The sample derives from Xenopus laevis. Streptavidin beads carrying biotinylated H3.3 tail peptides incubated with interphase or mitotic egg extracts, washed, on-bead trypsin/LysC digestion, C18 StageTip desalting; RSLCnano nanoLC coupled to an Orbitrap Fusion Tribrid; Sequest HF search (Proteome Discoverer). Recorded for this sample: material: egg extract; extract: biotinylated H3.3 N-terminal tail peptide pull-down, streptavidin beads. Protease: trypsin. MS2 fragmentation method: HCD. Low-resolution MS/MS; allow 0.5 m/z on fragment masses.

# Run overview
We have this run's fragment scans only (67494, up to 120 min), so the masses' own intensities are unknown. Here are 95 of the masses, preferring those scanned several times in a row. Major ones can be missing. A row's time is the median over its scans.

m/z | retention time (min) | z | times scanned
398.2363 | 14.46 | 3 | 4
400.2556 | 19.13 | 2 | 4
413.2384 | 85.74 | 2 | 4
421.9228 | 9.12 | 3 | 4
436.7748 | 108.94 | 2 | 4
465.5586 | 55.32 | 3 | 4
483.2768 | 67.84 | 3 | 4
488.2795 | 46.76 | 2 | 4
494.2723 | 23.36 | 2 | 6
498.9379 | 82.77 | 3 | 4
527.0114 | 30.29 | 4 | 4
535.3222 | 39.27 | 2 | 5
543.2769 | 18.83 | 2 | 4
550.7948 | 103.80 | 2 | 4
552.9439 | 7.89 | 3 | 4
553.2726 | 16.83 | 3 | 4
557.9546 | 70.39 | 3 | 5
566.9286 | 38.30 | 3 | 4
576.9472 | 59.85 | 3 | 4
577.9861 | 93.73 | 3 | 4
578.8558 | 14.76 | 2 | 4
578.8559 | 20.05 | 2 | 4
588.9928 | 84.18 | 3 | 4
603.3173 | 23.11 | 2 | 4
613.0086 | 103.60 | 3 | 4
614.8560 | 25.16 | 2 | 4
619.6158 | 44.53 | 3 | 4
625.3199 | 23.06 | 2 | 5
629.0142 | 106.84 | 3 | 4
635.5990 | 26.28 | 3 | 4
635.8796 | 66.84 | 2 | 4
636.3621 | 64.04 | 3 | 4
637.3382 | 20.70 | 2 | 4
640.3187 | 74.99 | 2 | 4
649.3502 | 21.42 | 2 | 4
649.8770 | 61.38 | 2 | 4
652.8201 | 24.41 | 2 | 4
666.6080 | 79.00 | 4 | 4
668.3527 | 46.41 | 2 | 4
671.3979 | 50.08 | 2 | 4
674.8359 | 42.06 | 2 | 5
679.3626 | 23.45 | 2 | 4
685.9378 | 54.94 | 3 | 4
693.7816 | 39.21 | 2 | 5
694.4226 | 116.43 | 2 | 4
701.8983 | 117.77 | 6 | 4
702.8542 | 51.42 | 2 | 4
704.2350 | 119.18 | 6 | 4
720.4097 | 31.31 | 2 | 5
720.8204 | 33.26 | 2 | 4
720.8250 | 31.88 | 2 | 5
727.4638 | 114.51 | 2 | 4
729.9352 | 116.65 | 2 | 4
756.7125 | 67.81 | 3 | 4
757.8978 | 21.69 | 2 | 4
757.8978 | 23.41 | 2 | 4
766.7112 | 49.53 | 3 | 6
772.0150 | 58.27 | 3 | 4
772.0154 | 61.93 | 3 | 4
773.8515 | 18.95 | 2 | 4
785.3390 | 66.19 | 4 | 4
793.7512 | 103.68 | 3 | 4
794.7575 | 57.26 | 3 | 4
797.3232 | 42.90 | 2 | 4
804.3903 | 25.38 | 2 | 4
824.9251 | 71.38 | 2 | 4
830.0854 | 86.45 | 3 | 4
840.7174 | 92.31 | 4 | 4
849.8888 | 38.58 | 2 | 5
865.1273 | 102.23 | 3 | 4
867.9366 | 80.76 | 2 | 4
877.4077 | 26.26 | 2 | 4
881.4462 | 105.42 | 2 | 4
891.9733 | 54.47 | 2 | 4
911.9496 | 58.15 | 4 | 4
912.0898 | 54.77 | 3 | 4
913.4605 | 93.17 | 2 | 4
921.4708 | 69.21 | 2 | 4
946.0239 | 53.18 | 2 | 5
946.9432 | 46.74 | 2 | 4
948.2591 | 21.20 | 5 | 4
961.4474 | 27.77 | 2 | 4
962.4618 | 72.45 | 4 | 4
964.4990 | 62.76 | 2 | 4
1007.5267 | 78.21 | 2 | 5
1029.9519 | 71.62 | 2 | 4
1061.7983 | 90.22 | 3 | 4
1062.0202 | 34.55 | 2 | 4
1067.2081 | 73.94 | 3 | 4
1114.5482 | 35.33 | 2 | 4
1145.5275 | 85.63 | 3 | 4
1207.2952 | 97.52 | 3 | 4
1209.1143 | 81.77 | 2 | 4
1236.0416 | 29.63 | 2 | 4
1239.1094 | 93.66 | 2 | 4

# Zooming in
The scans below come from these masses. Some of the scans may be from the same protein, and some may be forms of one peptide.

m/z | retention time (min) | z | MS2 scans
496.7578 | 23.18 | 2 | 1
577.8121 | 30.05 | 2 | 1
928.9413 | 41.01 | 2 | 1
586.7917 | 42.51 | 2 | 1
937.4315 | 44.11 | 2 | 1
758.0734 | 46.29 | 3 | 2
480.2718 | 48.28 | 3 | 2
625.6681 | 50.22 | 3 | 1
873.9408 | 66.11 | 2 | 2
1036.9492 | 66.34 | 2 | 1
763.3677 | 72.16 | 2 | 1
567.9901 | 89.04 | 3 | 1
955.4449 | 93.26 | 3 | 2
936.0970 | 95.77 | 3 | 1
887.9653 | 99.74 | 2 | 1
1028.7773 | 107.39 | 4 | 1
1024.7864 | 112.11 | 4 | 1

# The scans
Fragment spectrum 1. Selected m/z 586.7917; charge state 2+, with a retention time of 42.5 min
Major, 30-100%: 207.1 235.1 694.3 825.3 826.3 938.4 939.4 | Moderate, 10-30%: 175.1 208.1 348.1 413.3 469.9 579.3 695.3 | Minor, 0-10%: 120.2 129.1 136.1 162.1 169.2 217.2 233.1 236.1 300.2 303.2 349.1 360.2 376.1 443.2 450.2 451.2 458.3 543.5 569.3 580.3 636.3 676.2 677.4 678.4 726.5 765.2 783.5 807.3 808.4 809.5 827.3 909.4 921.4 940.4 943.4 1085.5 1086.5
Peak annotations:
y1: 175.1
y2: 303.2
y3: 450.2
y4: 579.3
y5: 694.3
y6: 825.3
y6^2: 413.3
y7: 938.4
y7^2: 469.9
y8: 1085.5
y8^2: 543.5
b2: 235.1
b3: 348.1
y5-NH3: 677.4
y6-H2O: 807.3
y6-NH3: 808.4
y7-NH3: 921.4
b2-H2O: 217.2
a2: 207.1
immonium F: 120.2
y4 M+1: 580.3
y5-NH3 M+1: 678.4
y5 M+1: 695.3
y6-NH3 M+1: 809.5
y6 M+1: 826.3
y7 M+1: 939.4
Top candidate: SFIMDEFKR
Confidence: confident
Runners-up: none close
From: Elongation factor 1-gamma-A (eef1g-a, P26642) (or a close relative)

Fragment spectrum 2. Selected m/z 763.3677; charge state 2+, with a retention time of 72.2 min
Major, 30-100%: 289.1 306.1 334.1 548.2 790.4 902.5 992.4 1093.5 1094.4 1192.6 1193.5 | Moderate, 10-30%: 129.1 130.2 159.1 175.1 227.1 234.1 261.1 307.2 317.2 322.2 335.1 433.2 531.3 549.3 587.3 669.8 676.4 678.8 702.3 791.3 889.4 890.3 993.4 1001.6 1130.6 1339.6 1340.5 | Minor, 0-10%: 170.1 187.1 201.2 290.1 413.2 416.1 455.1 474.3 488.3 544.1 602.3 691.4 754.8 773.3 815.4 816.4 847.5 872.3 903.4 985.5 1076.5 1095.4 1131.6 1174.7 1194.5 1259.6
Peak annotations:
y1: 175.1
y2: 322.2
y4: 548.2
y5: 676.4
y6: 790.4
y7: 889.4
y8: 992.4
y9: 1093.5
y10: 1192.6
y11: 1339.6
b2: 334.1
b3: 433.2
y4-NH3: 531.3
y6-NH3: 773.3
y7-NH3: 872.3
y9-NH3: 1076.5
y10-H2O: 1174.7
b3-NH3: 416.1
a2: 306.1
y4 M+1: 549.3
y6 M+1: 791.3
y7 M+1: 890.3
y8 M+1: 993.4
y9 M+1: 1094.4
y10 M+1: 1193.5
y11 M+1: 1340.5
Top candidate: WFVTCVNQPEFR
Confidence: confident
Runners-up: none close
From: Elongation factor 1-gamma-A (eef1g-a, P26642) (or a close relative)

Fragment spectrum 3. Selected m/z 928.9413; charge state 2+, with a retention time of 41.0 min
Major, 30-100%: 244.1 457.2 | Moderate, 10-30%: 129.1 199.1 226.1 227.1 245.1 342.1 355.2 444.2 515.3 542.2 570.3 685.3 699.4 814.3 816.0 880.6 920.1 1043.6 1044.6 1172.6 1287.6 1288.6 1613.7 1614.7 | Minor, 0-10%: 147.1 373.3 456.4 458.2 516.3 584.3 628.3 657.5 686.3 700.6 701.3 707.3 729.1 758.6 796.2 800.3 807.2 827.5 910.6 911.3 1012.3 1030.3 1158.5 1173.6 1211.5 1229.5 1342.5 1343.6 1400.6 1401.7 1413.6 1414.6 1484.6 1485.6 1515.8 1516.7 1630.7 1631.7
Peak annotations:
y1: 147.1
y2: 244.1
y3: 373.3
y4: 444.2
y5: 515.3
y6: 628.3
y7: 699.4
y8: 827.5
y10: 1043.6
y11: 1172.6
y12: 1287.6
y13: 1400.6
y13^2: 701.3
y14: 1515.8
y14^2: 758.6
y15: 1630.7
y15^2: 816.0
y16^2: 880.6
b2: 227.1
b3: 342.1
b4: 457.2
b5: 570.3
b6: 685.3
b7: 814.3
b9: 1030.3
b10: 1158.5
b11: 1229.5
b12: 1342.5
b13: 1413.6
b13^2: 707.3
b14: 1484.6
b15: 1613.7
y1-H2O: 129.1
y2-H2O: 226.1
y3-H2O: 355.2
b7-H2O: 796.2
b9-H2O: 1012.3
b11-H2O: 1211.5
a2: 199.1
a5: 542.2
precursor-H2O^2: 920.1
b4 M+1: 458.2
y5 M+1: 516.3
b6 M+1: 686.3
y10 M+1: 1044.6
y11 M+1: 1173.6
y12 M+1: 1288.6
b12 M+1: 1343.6
y13 M+1: 1401.7
b13 M+1: 1414.6
b14 M+1: 1485.6
b15 M+1: 1614.7
y15 M+1: 1631.7
Top candidate: PEDDLDESEKALAAEPK
Confidence: confident
Runners-up: none close
From: Elongation factor 1-gamma-A (eef1g-a, P26642) (or a close relative)

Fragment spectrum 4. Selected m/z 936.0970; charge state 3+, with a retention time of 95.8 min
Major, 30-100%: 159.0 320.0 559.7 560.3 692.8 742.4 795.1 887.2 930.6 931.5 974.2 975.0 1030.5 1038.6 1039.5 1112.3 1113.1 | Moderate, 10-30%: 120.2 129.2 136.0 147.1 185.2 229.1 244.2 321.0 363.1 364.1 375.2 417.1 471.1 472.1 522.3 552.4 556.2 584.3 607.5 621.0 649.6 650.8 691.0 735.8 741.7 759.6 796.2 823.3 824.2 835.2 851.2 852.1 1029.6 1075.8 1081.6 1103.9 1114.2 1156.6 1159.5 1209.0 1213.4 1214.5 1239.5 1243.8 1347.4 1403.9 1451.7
Peak annotations:
y10^2: 559.7
y12^2: 691.0
y13^2: 759.6
y14^2: 795.1
y16^2: 887.2
y17^3: 621.0
y18^2: 974.2
y19^2: 1038.6
y19^3: 692.8
y20^2: 1112.3
b3: 320.0
b4: 471.1
b5: 584.3
y19-H2O^2: 1029.6
a5: 556.2
y4-NH3 or y7^2: 417.1
y17^2 or b17^2: 930.6
immonium F: 120.2
immonium Y: 136.0
Top candidate: DGFC(triox)LFESSAIAHYVGNDELRGTTR
Confidence: fairly confident
Runners-up: none close
From: Elongation factor 1-gamma-A (eef1g-a, P26642)

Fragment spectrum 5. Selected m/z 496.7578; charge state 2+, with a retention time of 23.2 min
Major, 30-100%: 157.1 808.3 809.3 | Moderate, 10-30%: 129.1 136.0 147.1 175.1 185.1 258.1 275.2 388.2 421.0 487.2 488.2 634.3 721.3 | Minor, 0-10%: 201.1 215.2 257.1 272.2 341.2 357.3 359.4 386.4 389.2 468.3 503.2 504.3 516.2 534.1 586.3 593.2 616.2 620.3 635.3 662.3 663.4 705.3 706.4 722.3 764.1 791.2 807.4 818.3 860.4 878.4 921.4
Peak annotations:
y1: 147.1
y2: 275.2
y3: 388.2
y4: 503.2
y5: 634.3
y6: 721.3
y7: 808.3
y8: 921.4
b2: 185.1
b3: 272.2
y1-H2O: 129.1
y2-H2O: 257.1
y2-NH3: 258.1
y5-H2O: 616.2
b4-H2O: 341.2
a2: 157.1
a8: 818.3
y5 M+1: 635.3
y7 M+1: 809.3
Top candidate: ALSSMDLQK
Confidence: confident
Runners-up: none close
From: Charged multivesicular body protein 1a (chmp1a, Q6NUD8)

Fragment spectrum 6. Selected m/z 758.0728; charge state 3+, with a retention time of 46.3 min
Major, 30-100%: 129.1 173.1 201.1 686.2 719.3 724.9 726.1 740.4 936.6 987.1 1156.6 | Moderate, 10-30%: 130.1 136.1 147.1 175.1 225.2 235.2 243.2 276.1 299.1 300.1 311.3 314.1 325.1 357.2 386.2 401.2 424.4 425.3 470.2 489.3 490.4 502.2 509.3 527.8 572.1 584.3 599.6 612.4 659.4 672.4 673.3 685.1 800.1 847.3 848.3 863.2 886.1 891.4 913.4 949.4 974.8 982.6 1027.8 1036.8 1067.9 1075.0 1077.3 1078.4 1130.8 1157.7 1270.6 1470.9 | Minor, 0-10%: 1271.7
Peak annotations:
y1: 147.1
y8: 847.3
y11: 1156.6
y12: 1270.6
y14: 1470.9
y18^2: 936.6
y19^2: 987.1
y20^2: 1036.8
b2: 201.1
b3: 300.1
b4: 401.2
y1-H2O: 129.1
a2: 173.1
y8^2 or y12^3: 424.4
y8 M+1: 848.3
y11 M+1: 1157.7
y12 M+1: 1271.7
Top candidate: TVVTGSQESLNPLVEKGDASIK
Confidence: fairly confident
Runners-up: none close
From: Specifically androgen-regulated gene protein (c2h1orf116.L, A0A1L8HEU7)

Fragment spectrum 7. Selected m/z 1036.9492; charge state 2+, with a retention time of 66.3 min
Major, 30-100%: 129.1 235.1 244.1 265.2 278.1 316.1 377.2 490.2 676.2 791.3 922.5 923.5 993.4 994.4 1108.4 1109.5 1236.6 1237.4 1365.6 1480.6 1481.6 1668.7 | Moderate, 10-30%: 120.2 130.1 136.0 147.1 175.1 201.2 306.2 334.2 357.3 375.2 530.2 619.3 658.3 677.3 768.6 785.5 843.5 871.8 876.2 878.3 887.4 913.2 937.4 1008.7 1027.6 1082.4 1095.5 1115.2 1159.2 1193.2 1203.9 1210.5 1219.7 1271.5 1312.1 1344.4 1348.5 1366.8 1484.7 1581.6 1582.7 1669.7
Peak annotations:
y1: 175.1
y2: 278.1
y3: 377.2
y4: 490.2
y5: 619.3
y6: 676.2
y7: 791.3
y8: 922.5
y9: 993.4
y10: 1108.4
y11: 1236.6
y12: 1365.6
y13: 1480.6
y14: 1581.6
y15: 1668.7
b3: 334.2
y6-H2O: 658.3
y12-NH3: 1348.5
b3-H2O: 316.1
a3: 306.2
a9: 937.4
immonium F: 120.2
y6 M+1: 677.3
y9 M+1: 994.4
y10 M+1: 1109.5
y11 M+1: 1237.4
y13 M+1: 1481.6
y14 M+1: 1582.7
y15 M+1: 1669.7
Top candidate: VSFASTDEQDAMDGELVCR
Confidence: confident
Runners-up: none close
From: Exportin-7-B (xpo7-b, Q569Z2) (or a close relative)

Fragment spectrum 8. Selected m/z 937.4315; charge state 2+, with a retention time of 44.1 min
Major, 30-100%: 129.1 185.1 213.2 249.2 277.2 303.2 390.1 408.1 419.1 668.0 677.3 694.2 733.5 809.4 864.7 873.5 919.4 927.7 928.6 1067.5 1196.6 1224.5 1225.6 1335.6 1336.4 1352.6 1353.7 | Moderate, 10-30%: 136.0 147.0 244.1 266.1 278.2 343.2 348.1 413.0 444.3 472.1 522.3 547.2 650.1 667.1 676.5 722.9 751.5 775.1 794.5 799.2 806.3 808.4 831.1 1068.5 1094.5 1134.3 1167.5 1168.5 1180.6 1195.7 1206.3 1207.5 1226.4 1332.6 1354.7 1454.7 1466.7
Peak annotations:
y1: 147.0
y5: 419.1
y12: 1167.5
y13: 1224.5
y14: 1352.6
y15^2: 733.5
b2: 277.2
b3: 408.1
b13: 1454.7
y1-H2O: 129.1
y3-NH3: 244.1
b3-H2O: 390.1
a2: 249.2
precursor-H2O^2: 927.7
y13 M+1: 1225.6
y14 M+1: 1353.7
Top candidate: EFMIQGGDFTRGDGTGGK with an M+1 precursor
Confidence: fairly confident
Runners-up: none close
From: Peptidyl-prolyl cis-trans isomerase (ppib.L, Q7SZ26)

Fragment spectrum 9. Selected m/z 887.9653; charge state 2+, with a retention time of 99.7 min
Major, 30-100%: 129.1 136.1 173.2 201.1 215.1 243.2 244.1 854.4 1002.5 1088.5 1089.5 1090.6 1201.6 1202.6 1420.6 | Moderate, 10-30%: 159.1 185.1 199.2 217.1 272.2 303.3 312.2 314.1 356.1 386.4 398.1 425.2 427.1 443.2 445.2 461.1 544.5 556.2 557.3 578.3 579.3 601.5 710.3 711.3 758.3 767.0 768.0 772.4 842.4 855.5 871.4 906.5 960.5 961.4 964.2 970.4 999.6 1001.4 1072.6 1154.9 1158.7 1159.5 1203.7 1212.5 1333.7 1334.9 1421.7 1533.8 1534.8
Peak annotations:
y2: 303.3
y4: 578.3
y6: 854.4
y7: 1001.4
y8: 1088.5
y9: 1201.6
y9^2: 601.5
y11^2: 710.3
y12^2: 767.0
b2: 243.2
b3: 356.1
b4: 443.2
y1-H2O: 129.1
b4-H2O: 425.2
b5-H2O: 556.2
b5-NH3: 557.3
a2: 215.1
y6 M+1: 855.5
Top candidate: LELSMLSFFEQFRK
Confidence: confident
Runners-up: none close
From: Exportin-7-B (xpo7-b, Q569Z2)

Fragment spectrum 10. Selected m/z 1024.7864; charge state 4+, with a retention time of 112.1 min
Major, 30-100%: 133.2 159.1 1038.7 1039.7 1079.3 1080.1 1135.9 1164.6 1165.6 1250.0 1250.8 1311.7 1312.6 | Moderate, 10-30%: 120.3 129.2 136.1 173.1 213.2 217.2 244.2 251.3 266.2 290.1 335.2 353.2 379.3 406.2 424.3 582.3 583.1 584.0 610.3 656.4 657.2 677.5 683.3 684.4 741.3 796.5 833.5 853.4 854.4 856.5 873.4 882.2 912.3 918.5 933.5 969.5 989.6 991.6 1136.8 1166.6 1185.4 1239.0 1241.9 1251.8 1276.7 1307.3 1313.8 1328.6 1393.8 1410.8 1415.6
Peak annotations:
y3: 424.3
y5: 683.3
y6: 796.5
y7: 853.4
y10: 1164.6
y10^2: 583.1
y11: 1311.7
y11^2: 656.4
y12: 1410.8
y21^2: 1185.4
b2: 251.3
b3: 379.3
b6: 677.5
b8: 918.5
b18^2: 1038.7
b20^2: 1135.9
b23^2: 1250.0
y1-H2O: 129.2
y2-NH3: 244.2
y3-H2O: 406.2
y12-NH3: 1393.8
immonium F: 120.3
immonium Y: 136.1
immonium W: 159.1
y7 M+1: 854.4
y10 M+1: 1165.6
y11 M+1: 1312.6
Top candidate: LHQAQVIQWVSFSDSHIVPPASAWVFPTLGIMQYNK with an M+1 precursor
Confidence: fairly confident
Runners-up: none close
From: Elongation factor 1-gamma-A (eef1g-a, P26642)

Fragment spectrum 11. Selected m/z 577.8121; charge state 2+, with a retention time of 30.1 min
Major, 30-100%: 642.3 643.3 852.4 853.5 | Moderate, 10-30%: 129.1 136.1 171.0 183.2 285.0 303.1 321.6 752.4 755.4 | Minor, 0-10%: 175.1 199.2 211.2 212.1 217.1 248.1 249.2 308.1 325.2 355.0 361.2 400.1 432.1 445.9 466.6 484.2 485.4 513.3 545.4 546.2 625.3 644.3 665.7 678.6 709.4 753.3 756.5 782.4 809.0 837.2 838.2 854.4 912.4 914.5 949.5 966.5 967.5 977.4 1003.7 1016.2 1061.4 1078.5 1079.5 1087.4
Peak annotations:
y1: 175.1
y3: 432.1
y4: 545.4
y5: 642.3
y5^2: 321.6
y6: 755.4
y7: 852.4
y8: 966.5
b4: 400.1
b5: 513.3
y5-NH3: 625.3
y8-NH3: 949.5
b2-H2O: 171.0
b3-H2O: 285.0
b3 or y2: 303.1
y5 M+1: 643.3
y6 M+1: 756.5
y7 M+1: 853.5
y8 M+1: 967.5
Top candidate: STNPLPLEQR
Confidence: confident
Runners-up: none close
From: Exportin-7-B (xpo7-b, Q569Z2) (or a close relative)

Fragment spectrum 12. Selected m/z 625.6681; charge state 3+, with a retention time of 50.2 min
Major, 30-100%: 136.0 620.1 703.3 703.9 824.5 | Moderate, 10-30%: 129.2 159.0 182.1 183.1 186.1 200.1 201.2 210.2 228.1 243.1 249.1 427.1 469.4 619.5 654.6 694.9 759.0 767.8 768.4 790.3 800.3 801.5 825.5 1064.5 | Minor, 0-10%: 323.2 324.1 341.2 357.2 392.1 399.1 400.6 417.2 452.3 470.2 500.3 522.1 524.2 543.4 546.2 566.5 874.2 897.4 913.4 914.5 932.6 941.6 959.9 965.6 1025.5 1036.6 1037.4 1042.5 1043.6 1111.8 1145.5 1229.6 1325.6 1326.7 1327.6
Peak annotations:
y5: 546.2
y7: 790.3
y12^2: 703.3
y12^3: 469.4
y13^2: 767.8
y14^2: 824.5
y15^2: 874.2
b2: 228.1
b3: 341.2
b9^2: 543.4
b14^2: 800.3
y3-H2O: 357.2
y13-H2O^2: 759.0
b2-H2O: 210.2
b3-H2O: 323.2
b3-NH3: 324.1
b4-H2O: 452.3
a2: 200.1
b6 or y11^2: 654.6
Top candidate: QVLEPSFRQPFGNVTR
Confidence: confident
Runners-up: none close
From: Elongation factor 1-gamma-A (eef1g-a, P26642)

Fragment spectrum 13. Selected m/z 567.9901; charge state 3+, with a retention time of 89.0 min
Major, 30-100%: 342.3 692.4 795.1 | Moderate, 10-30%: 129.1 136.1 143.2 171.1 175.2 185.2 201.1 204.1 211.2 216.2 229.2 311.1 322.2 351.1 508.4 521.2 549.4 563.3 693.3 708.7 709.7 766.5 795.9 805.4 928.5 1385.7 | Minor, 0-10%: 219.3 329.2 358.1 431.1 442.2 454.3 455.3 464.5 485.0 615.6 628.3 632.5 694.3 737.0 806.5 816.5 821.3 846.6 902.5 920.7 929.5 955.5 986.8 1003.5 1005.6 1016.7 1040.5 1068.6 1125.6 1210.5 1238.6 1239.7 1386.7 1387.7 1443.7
Peak annotations:
y2: 204.1
y3: 351.1
y5: 521.2
y8: 846.6
y13^2: 708.7
y14^2: 766.5
y15^2: 795.1
b2: 171.1
b6^2: 322.2
b9^2: 485.0
b10: 1068.6
b12: 1238.6
y1-H2O: 129.1
a2: 143.2
b12 M+1: 1239.7
Top candidate: IGDEEVGRIVIGLFGK
Confidence: confident
Runners-up: none close
From: Peptidyl-prolyl cis-trans isomerase (ppib.L, Q7SZ26)

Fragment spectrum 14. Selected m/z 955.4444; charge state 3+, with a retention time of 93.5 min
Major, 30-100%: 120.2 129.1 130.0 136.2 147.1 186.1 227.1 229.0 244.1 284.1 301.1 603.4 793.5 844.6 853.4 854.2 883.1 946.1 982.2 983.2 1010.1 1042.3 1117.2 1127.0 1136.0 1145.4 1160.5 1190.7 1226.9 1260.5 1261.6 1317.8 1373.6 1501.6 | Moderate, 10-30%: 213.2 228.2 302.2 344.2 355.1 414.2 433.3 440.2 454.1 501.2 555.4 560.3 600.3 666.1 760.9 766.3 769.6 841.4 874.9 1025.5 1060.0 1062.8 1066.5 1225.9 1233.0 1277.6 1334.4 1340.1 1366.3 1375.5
Peak annotations:
y1: 147.1
y4: 603.4
y5: 766.3
y6: 853.4
y8: 1145.4
y9: 1260.5
y10: 1373.6
y11: 1501.6
y11^3: 501.2
y12^2: 844.6
y15^2: 1010.1
y16^2: 1066.5
y17^2: 1117.2
y18^2: 1190.7
y19^2: 1225.9
y21^2: 1340.1
b2: 186.1
b3: 301.1
b4: 414.2
y1-H2O: 129.1
immonium F: 120.2
immonium Y: 136.2
y6 M+1: 854.2
y9 M+1: 1261.6
Top candidate: GQDLAFTLSEDWQIDYESYNWRK
Confidence: confident
Runners-up: none close
From: Elongation factor 1-gamma-A (eef1g-a, P26642)

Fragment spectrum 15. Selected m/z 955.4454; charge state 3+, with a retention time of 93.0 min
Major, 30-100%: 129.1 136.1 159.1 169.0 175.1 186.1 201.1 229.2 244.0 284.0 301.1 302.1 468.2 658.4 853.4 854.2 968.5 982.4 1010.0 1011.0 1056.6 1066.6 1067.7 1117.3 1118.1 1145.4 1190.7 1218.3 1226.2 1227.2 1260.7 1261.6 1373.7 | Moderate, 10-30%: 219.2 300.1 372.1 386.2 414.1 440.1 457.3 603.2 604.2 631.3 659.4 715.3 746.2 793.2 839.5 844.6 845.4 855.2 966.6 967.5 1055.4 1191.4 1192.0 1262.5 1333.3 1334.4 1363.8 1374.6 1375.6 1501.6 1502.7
Same precursor as scan 14. Shared peaks include that scan's y10, y11, y12^2, y15^2, y16^2, y17^2, y18^2 and y19^2.
Peak annotations:
y4: 603.2
y6: 853.4
y7: 982.4
y8: 1145.4
y9: 1260.7
y10: 1373.7
y11: 1501.6
y12^2: 844.6
y14^2: 966.6
y15^2: 1010.0
y16^2: 1066.6
y17^2: 1117.3
y18^2: 1190.7
y19^2: 1226.2
b2: 186.1
b3: 301.1
b4: 414.1
b12: 1363.8
b13^2: 746.2
y1-H2O: 129.1
b7-H2O: 715.3
a4: 386.2
a5: 457.3
a6: 604.2
immonium Y: 136.1
immonium W: 159.1
y9 M+1: 1261.6
y10 M+1: 1374.6
y11 M+1: 1502.7
Top candidate: GQDLAFTLSEDWQIDYESYNWRK
Confidence: confident
Runners-up: none close
From: Elongation factor 1-gamma-A (eef1g-a, P26642)

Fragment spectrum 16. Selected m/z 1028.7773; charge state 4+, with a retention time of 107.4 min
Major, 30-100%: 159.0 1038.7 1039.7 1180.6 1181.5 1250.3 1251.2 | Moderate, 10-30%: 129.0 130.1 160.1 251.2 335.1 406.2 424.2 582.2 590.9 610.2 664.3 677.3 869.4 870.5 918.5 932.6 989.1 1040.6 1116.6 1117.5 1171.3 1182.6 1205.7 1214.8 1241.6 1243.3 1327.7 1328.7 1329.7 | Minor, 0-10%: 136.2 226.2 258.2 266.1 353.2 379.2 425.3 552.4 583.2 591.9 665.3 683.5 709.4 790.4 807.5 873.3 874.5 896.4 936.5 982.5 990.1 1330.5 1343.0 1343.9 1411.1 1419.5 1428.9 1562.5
Peak annotations:
y3: 424.2
y4: 552.4
y7: 869.4
y8: 982.5
y10: 1180.6
y10^2: 590.9
y11: 1327.7
y11^2: 664.3
y25^2: 1411.1
b2: 251.2
b3: 379.2
b6: 677.3
b7: 790.4
b8: 918.5
b16^2: 932.6
b17^2: 989.1
b18^2: 1038.7
b21^2: 1171.3
b22^2: 1214.8
b23^2: 1250.3
b24^2: 1343.0
y1-H2O: 129.0
y3-H2O: 406.2
y24-H2O^2: 1328.7
b22-H2O^2: 1205.7
b23-NH3^2 or b23-H2O^2: 1241.6
immonium Y: 136.2
immonium W: 159.0
y3 M+1: 425.3
y10 M+1: 1181.5
Top candidate: LHQAQVIQWVSFSDSHIVPPASAWVFPTLGIM(ox)QYNK with an M+1 precursor
Confidence: confident
Runners-up: none close
From: Elongation factor 1-gamma-A (eef1g-a, P26642)

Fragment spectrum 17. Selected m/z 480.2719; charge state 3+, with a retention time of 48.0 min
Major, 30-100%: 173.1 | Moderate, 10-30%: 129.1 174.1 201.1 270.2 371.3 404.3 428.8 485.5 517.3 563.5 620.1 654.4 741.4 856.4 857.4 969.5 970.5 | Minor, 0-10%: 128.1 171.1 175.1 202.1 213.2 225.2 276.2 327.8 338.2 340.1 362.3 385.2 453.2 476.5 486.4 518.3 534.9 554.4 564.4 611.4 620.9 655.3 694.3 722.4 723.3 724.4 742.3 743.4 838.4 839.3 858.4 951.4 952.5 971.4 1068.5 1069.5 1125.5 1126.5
Peak annotations:
y2: 276.2
y3: 404.3
y4: 517.3
y5: 654.4
y5^2: 327.8
y6: 741.4
y7: 856.4
y7^2: 428.8
y8: 969.5
y8^2: 485.5
y9: 1068.5
y9^2: 534.9
y10: 1125.5
y10^2: 563.5
y11^2: 620.1
b2: 201.1
y6-H2O^2: 362.3
y10-H2O^2: 554.4
a2: 173.1
y6^2 or b4: 371.3
y5 M+1: 655.3
y6 M+1: 742.3
y7 M+1: 857.4
y8 M+1: 970.5
y9 M+1: 1069.5
y10 M+1: 1126.5
Top candidate: TVLGVLDSHLQTR
Confidence: confident
Runners-up: none close
From: Elongation factor 1-gamma-A (eef1g-a, P26642)

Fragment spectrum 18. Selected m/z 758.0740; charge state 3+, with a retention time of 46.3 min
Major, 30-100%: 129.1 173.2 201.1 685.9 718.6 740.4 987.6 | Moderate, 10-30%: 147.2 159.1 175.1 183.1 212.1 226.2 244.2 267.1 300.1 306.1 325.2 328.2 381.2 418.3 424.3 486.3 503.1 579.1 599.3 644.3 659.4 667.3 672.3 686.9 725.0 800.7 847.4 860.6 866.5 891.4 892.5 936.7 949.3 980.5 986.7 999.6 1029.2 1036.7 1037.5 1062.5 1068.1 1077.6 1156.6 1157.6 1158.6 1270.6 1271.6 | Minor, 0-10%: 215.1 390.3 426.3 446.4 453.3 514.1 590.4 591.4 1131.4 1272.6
The same precursor as scan 6 and at about the same time. Recurring here: that scan's b2, b3, y1, y8, y11, y12, y18^2 and y20^2.
Peak annotations:
y1: 147.2
y4: 418.3
y6: 590.4
y7: 718.6
y8: 847.4
y11: 1156.6
y11^2: 579.1
y12: 1270.6
y15^2: 800.7
y18^2: 936.7
y20^2: 1036.7
b2: 201.1
b3: 300.1
y1-H2O: 129.1
b2-H2O: 183.1
a2: 173.2
y8^2 or y12^3: 424.3
y12 M+1: 1271.6
Top candidate: TVVTGSQESLNPLVEKGDASIK
Confidence: confident
Runners-up: none close
From: Specifically androgen-regulated gene protein (c2h1orf116.L, A0A1L8HEU7)

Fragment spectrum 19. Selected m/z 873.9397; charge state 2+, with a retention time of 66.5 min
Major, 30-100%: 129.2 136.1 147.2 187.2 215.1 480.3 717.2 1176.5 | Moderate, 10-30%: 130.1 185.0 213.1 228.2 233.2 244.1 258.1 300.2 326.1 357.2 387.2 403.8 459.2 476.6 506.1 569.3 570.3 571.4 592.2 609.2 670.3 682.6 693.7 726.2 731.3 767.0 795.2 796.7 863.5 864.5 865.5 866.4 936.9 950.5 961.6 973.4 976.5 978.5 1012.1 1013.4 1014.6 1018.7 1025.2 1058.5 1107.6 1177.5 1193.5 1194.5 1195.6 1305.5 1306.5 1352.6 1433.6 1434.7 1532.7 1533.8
Peak annotations:
y1: 147.2
y4: 480.3
y5: 609.2
y6: 795.2
y8: 1013.4
y9: 1176.5
y10: 1305.5
y11: 1433.6
y11^2: 717.2
y12: 1532.7
y12^2: 767.0
b2: 215.1
b5: 571.4
y1-H2O: 129.2
y5-NH3: 592.2
a2: 187.2
immonium Y: 136.1
y8 M+1: 1014.6
y9 M+1: 1177.5
y10 M+1: 1306.5
y11 M+1: 1434.7
y12 M+1: 1533.8
Top candidate: TLVKEYFAWEGEFK
Confidence: confident
Runners-up: none close
From: Elongation factor 1-gamma-A (eef1g-a, P26642)

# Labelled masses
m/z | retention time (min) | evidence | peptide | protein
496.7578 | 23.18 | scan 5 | ALSSMDLQK | chmp1a
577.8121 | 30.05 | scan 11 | STNPLPLEQR | xpo7-b (or a close relative)
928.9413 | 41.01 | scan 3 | PEDDLDESEKALAAEPK | eef1g-a (or a close relative)
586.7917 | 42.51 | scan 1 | SFIMDEFKR | eef1g-a (or a close relative)
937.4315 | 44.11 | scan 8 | EFMIQGGDFTRGDGTGGK with an M+1 precursor | ppib.L
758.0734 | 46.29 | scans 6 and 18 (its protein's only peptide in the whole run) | TVVTGSQESLNPLVEKGDASIK | c2h1orf116.L (rests on one peptide)
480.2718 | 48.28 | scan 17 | TVLGVLDSHLQTR | eef1g-a
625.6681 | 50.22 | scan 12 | QVLEPSFRQPFGNVTR | eef1g-a
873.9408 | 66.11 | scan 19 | TLVKEYFAWEGEFK | eef1g-a
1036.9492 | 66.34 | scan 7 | VSFASTDEQDAMDGELVCR | xpo7-b (or a close relative)
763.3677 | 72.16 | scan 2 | WFVTCVNQPEFR | eef1g-a (or a close relative)
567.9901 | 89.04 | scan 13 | IGDEEVGRIVIGLFGK | ppib.L
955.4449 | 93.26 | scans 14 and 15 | GQDLAFTLSEDWQIDYESYNWRK | eef1g-a
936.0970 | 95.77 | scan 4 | DGFC(triox)LFESSAIAHYVGNDELRGTTR | eef1g-a
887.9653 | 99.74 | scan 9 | LELSMLSFFEQFRK | xpo7-b
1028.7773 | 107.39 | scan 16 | LHQAQVIQWVSFSDSHIVPPASAWVFPTLGIM(ox)QYNK with an M+1 precursor | eef1g-a
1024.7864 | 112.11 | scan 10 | LHQAQVIQWVSFSDSHIVPPASAWVFPTLGIMQYNK with an M+1 precursor | eef1g-a

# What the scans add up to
- Scans 1, 2, 3, 4, 10, 12, 14, 15, 16, 17 and 19: 9 peptides of Elongation factor 1-gamma-A (eef1g-a, P26642). These scans cover residues 65-125, 137-149, 174-201, 258-274, 286-294, 378-400 and 410-423 of its 436 residues. 3 of the peptides could also come from a close relative.
- Scans 7, 9 and 11: 3 peptides of Exportin-7-B (xpo7-b, Q569Z2). These scans cover residues 74-83, 508-526 and 546-559 of its 1087 residues. 2 of the peptides could also come from a close relative.
- Scans 8 and 13: 2 peptides of Peptidyl-prolyl cis-trans isomerase (ppib.L, Q7SZ26). These scans cover residues 52-67 and 99-116 of its 216 residues.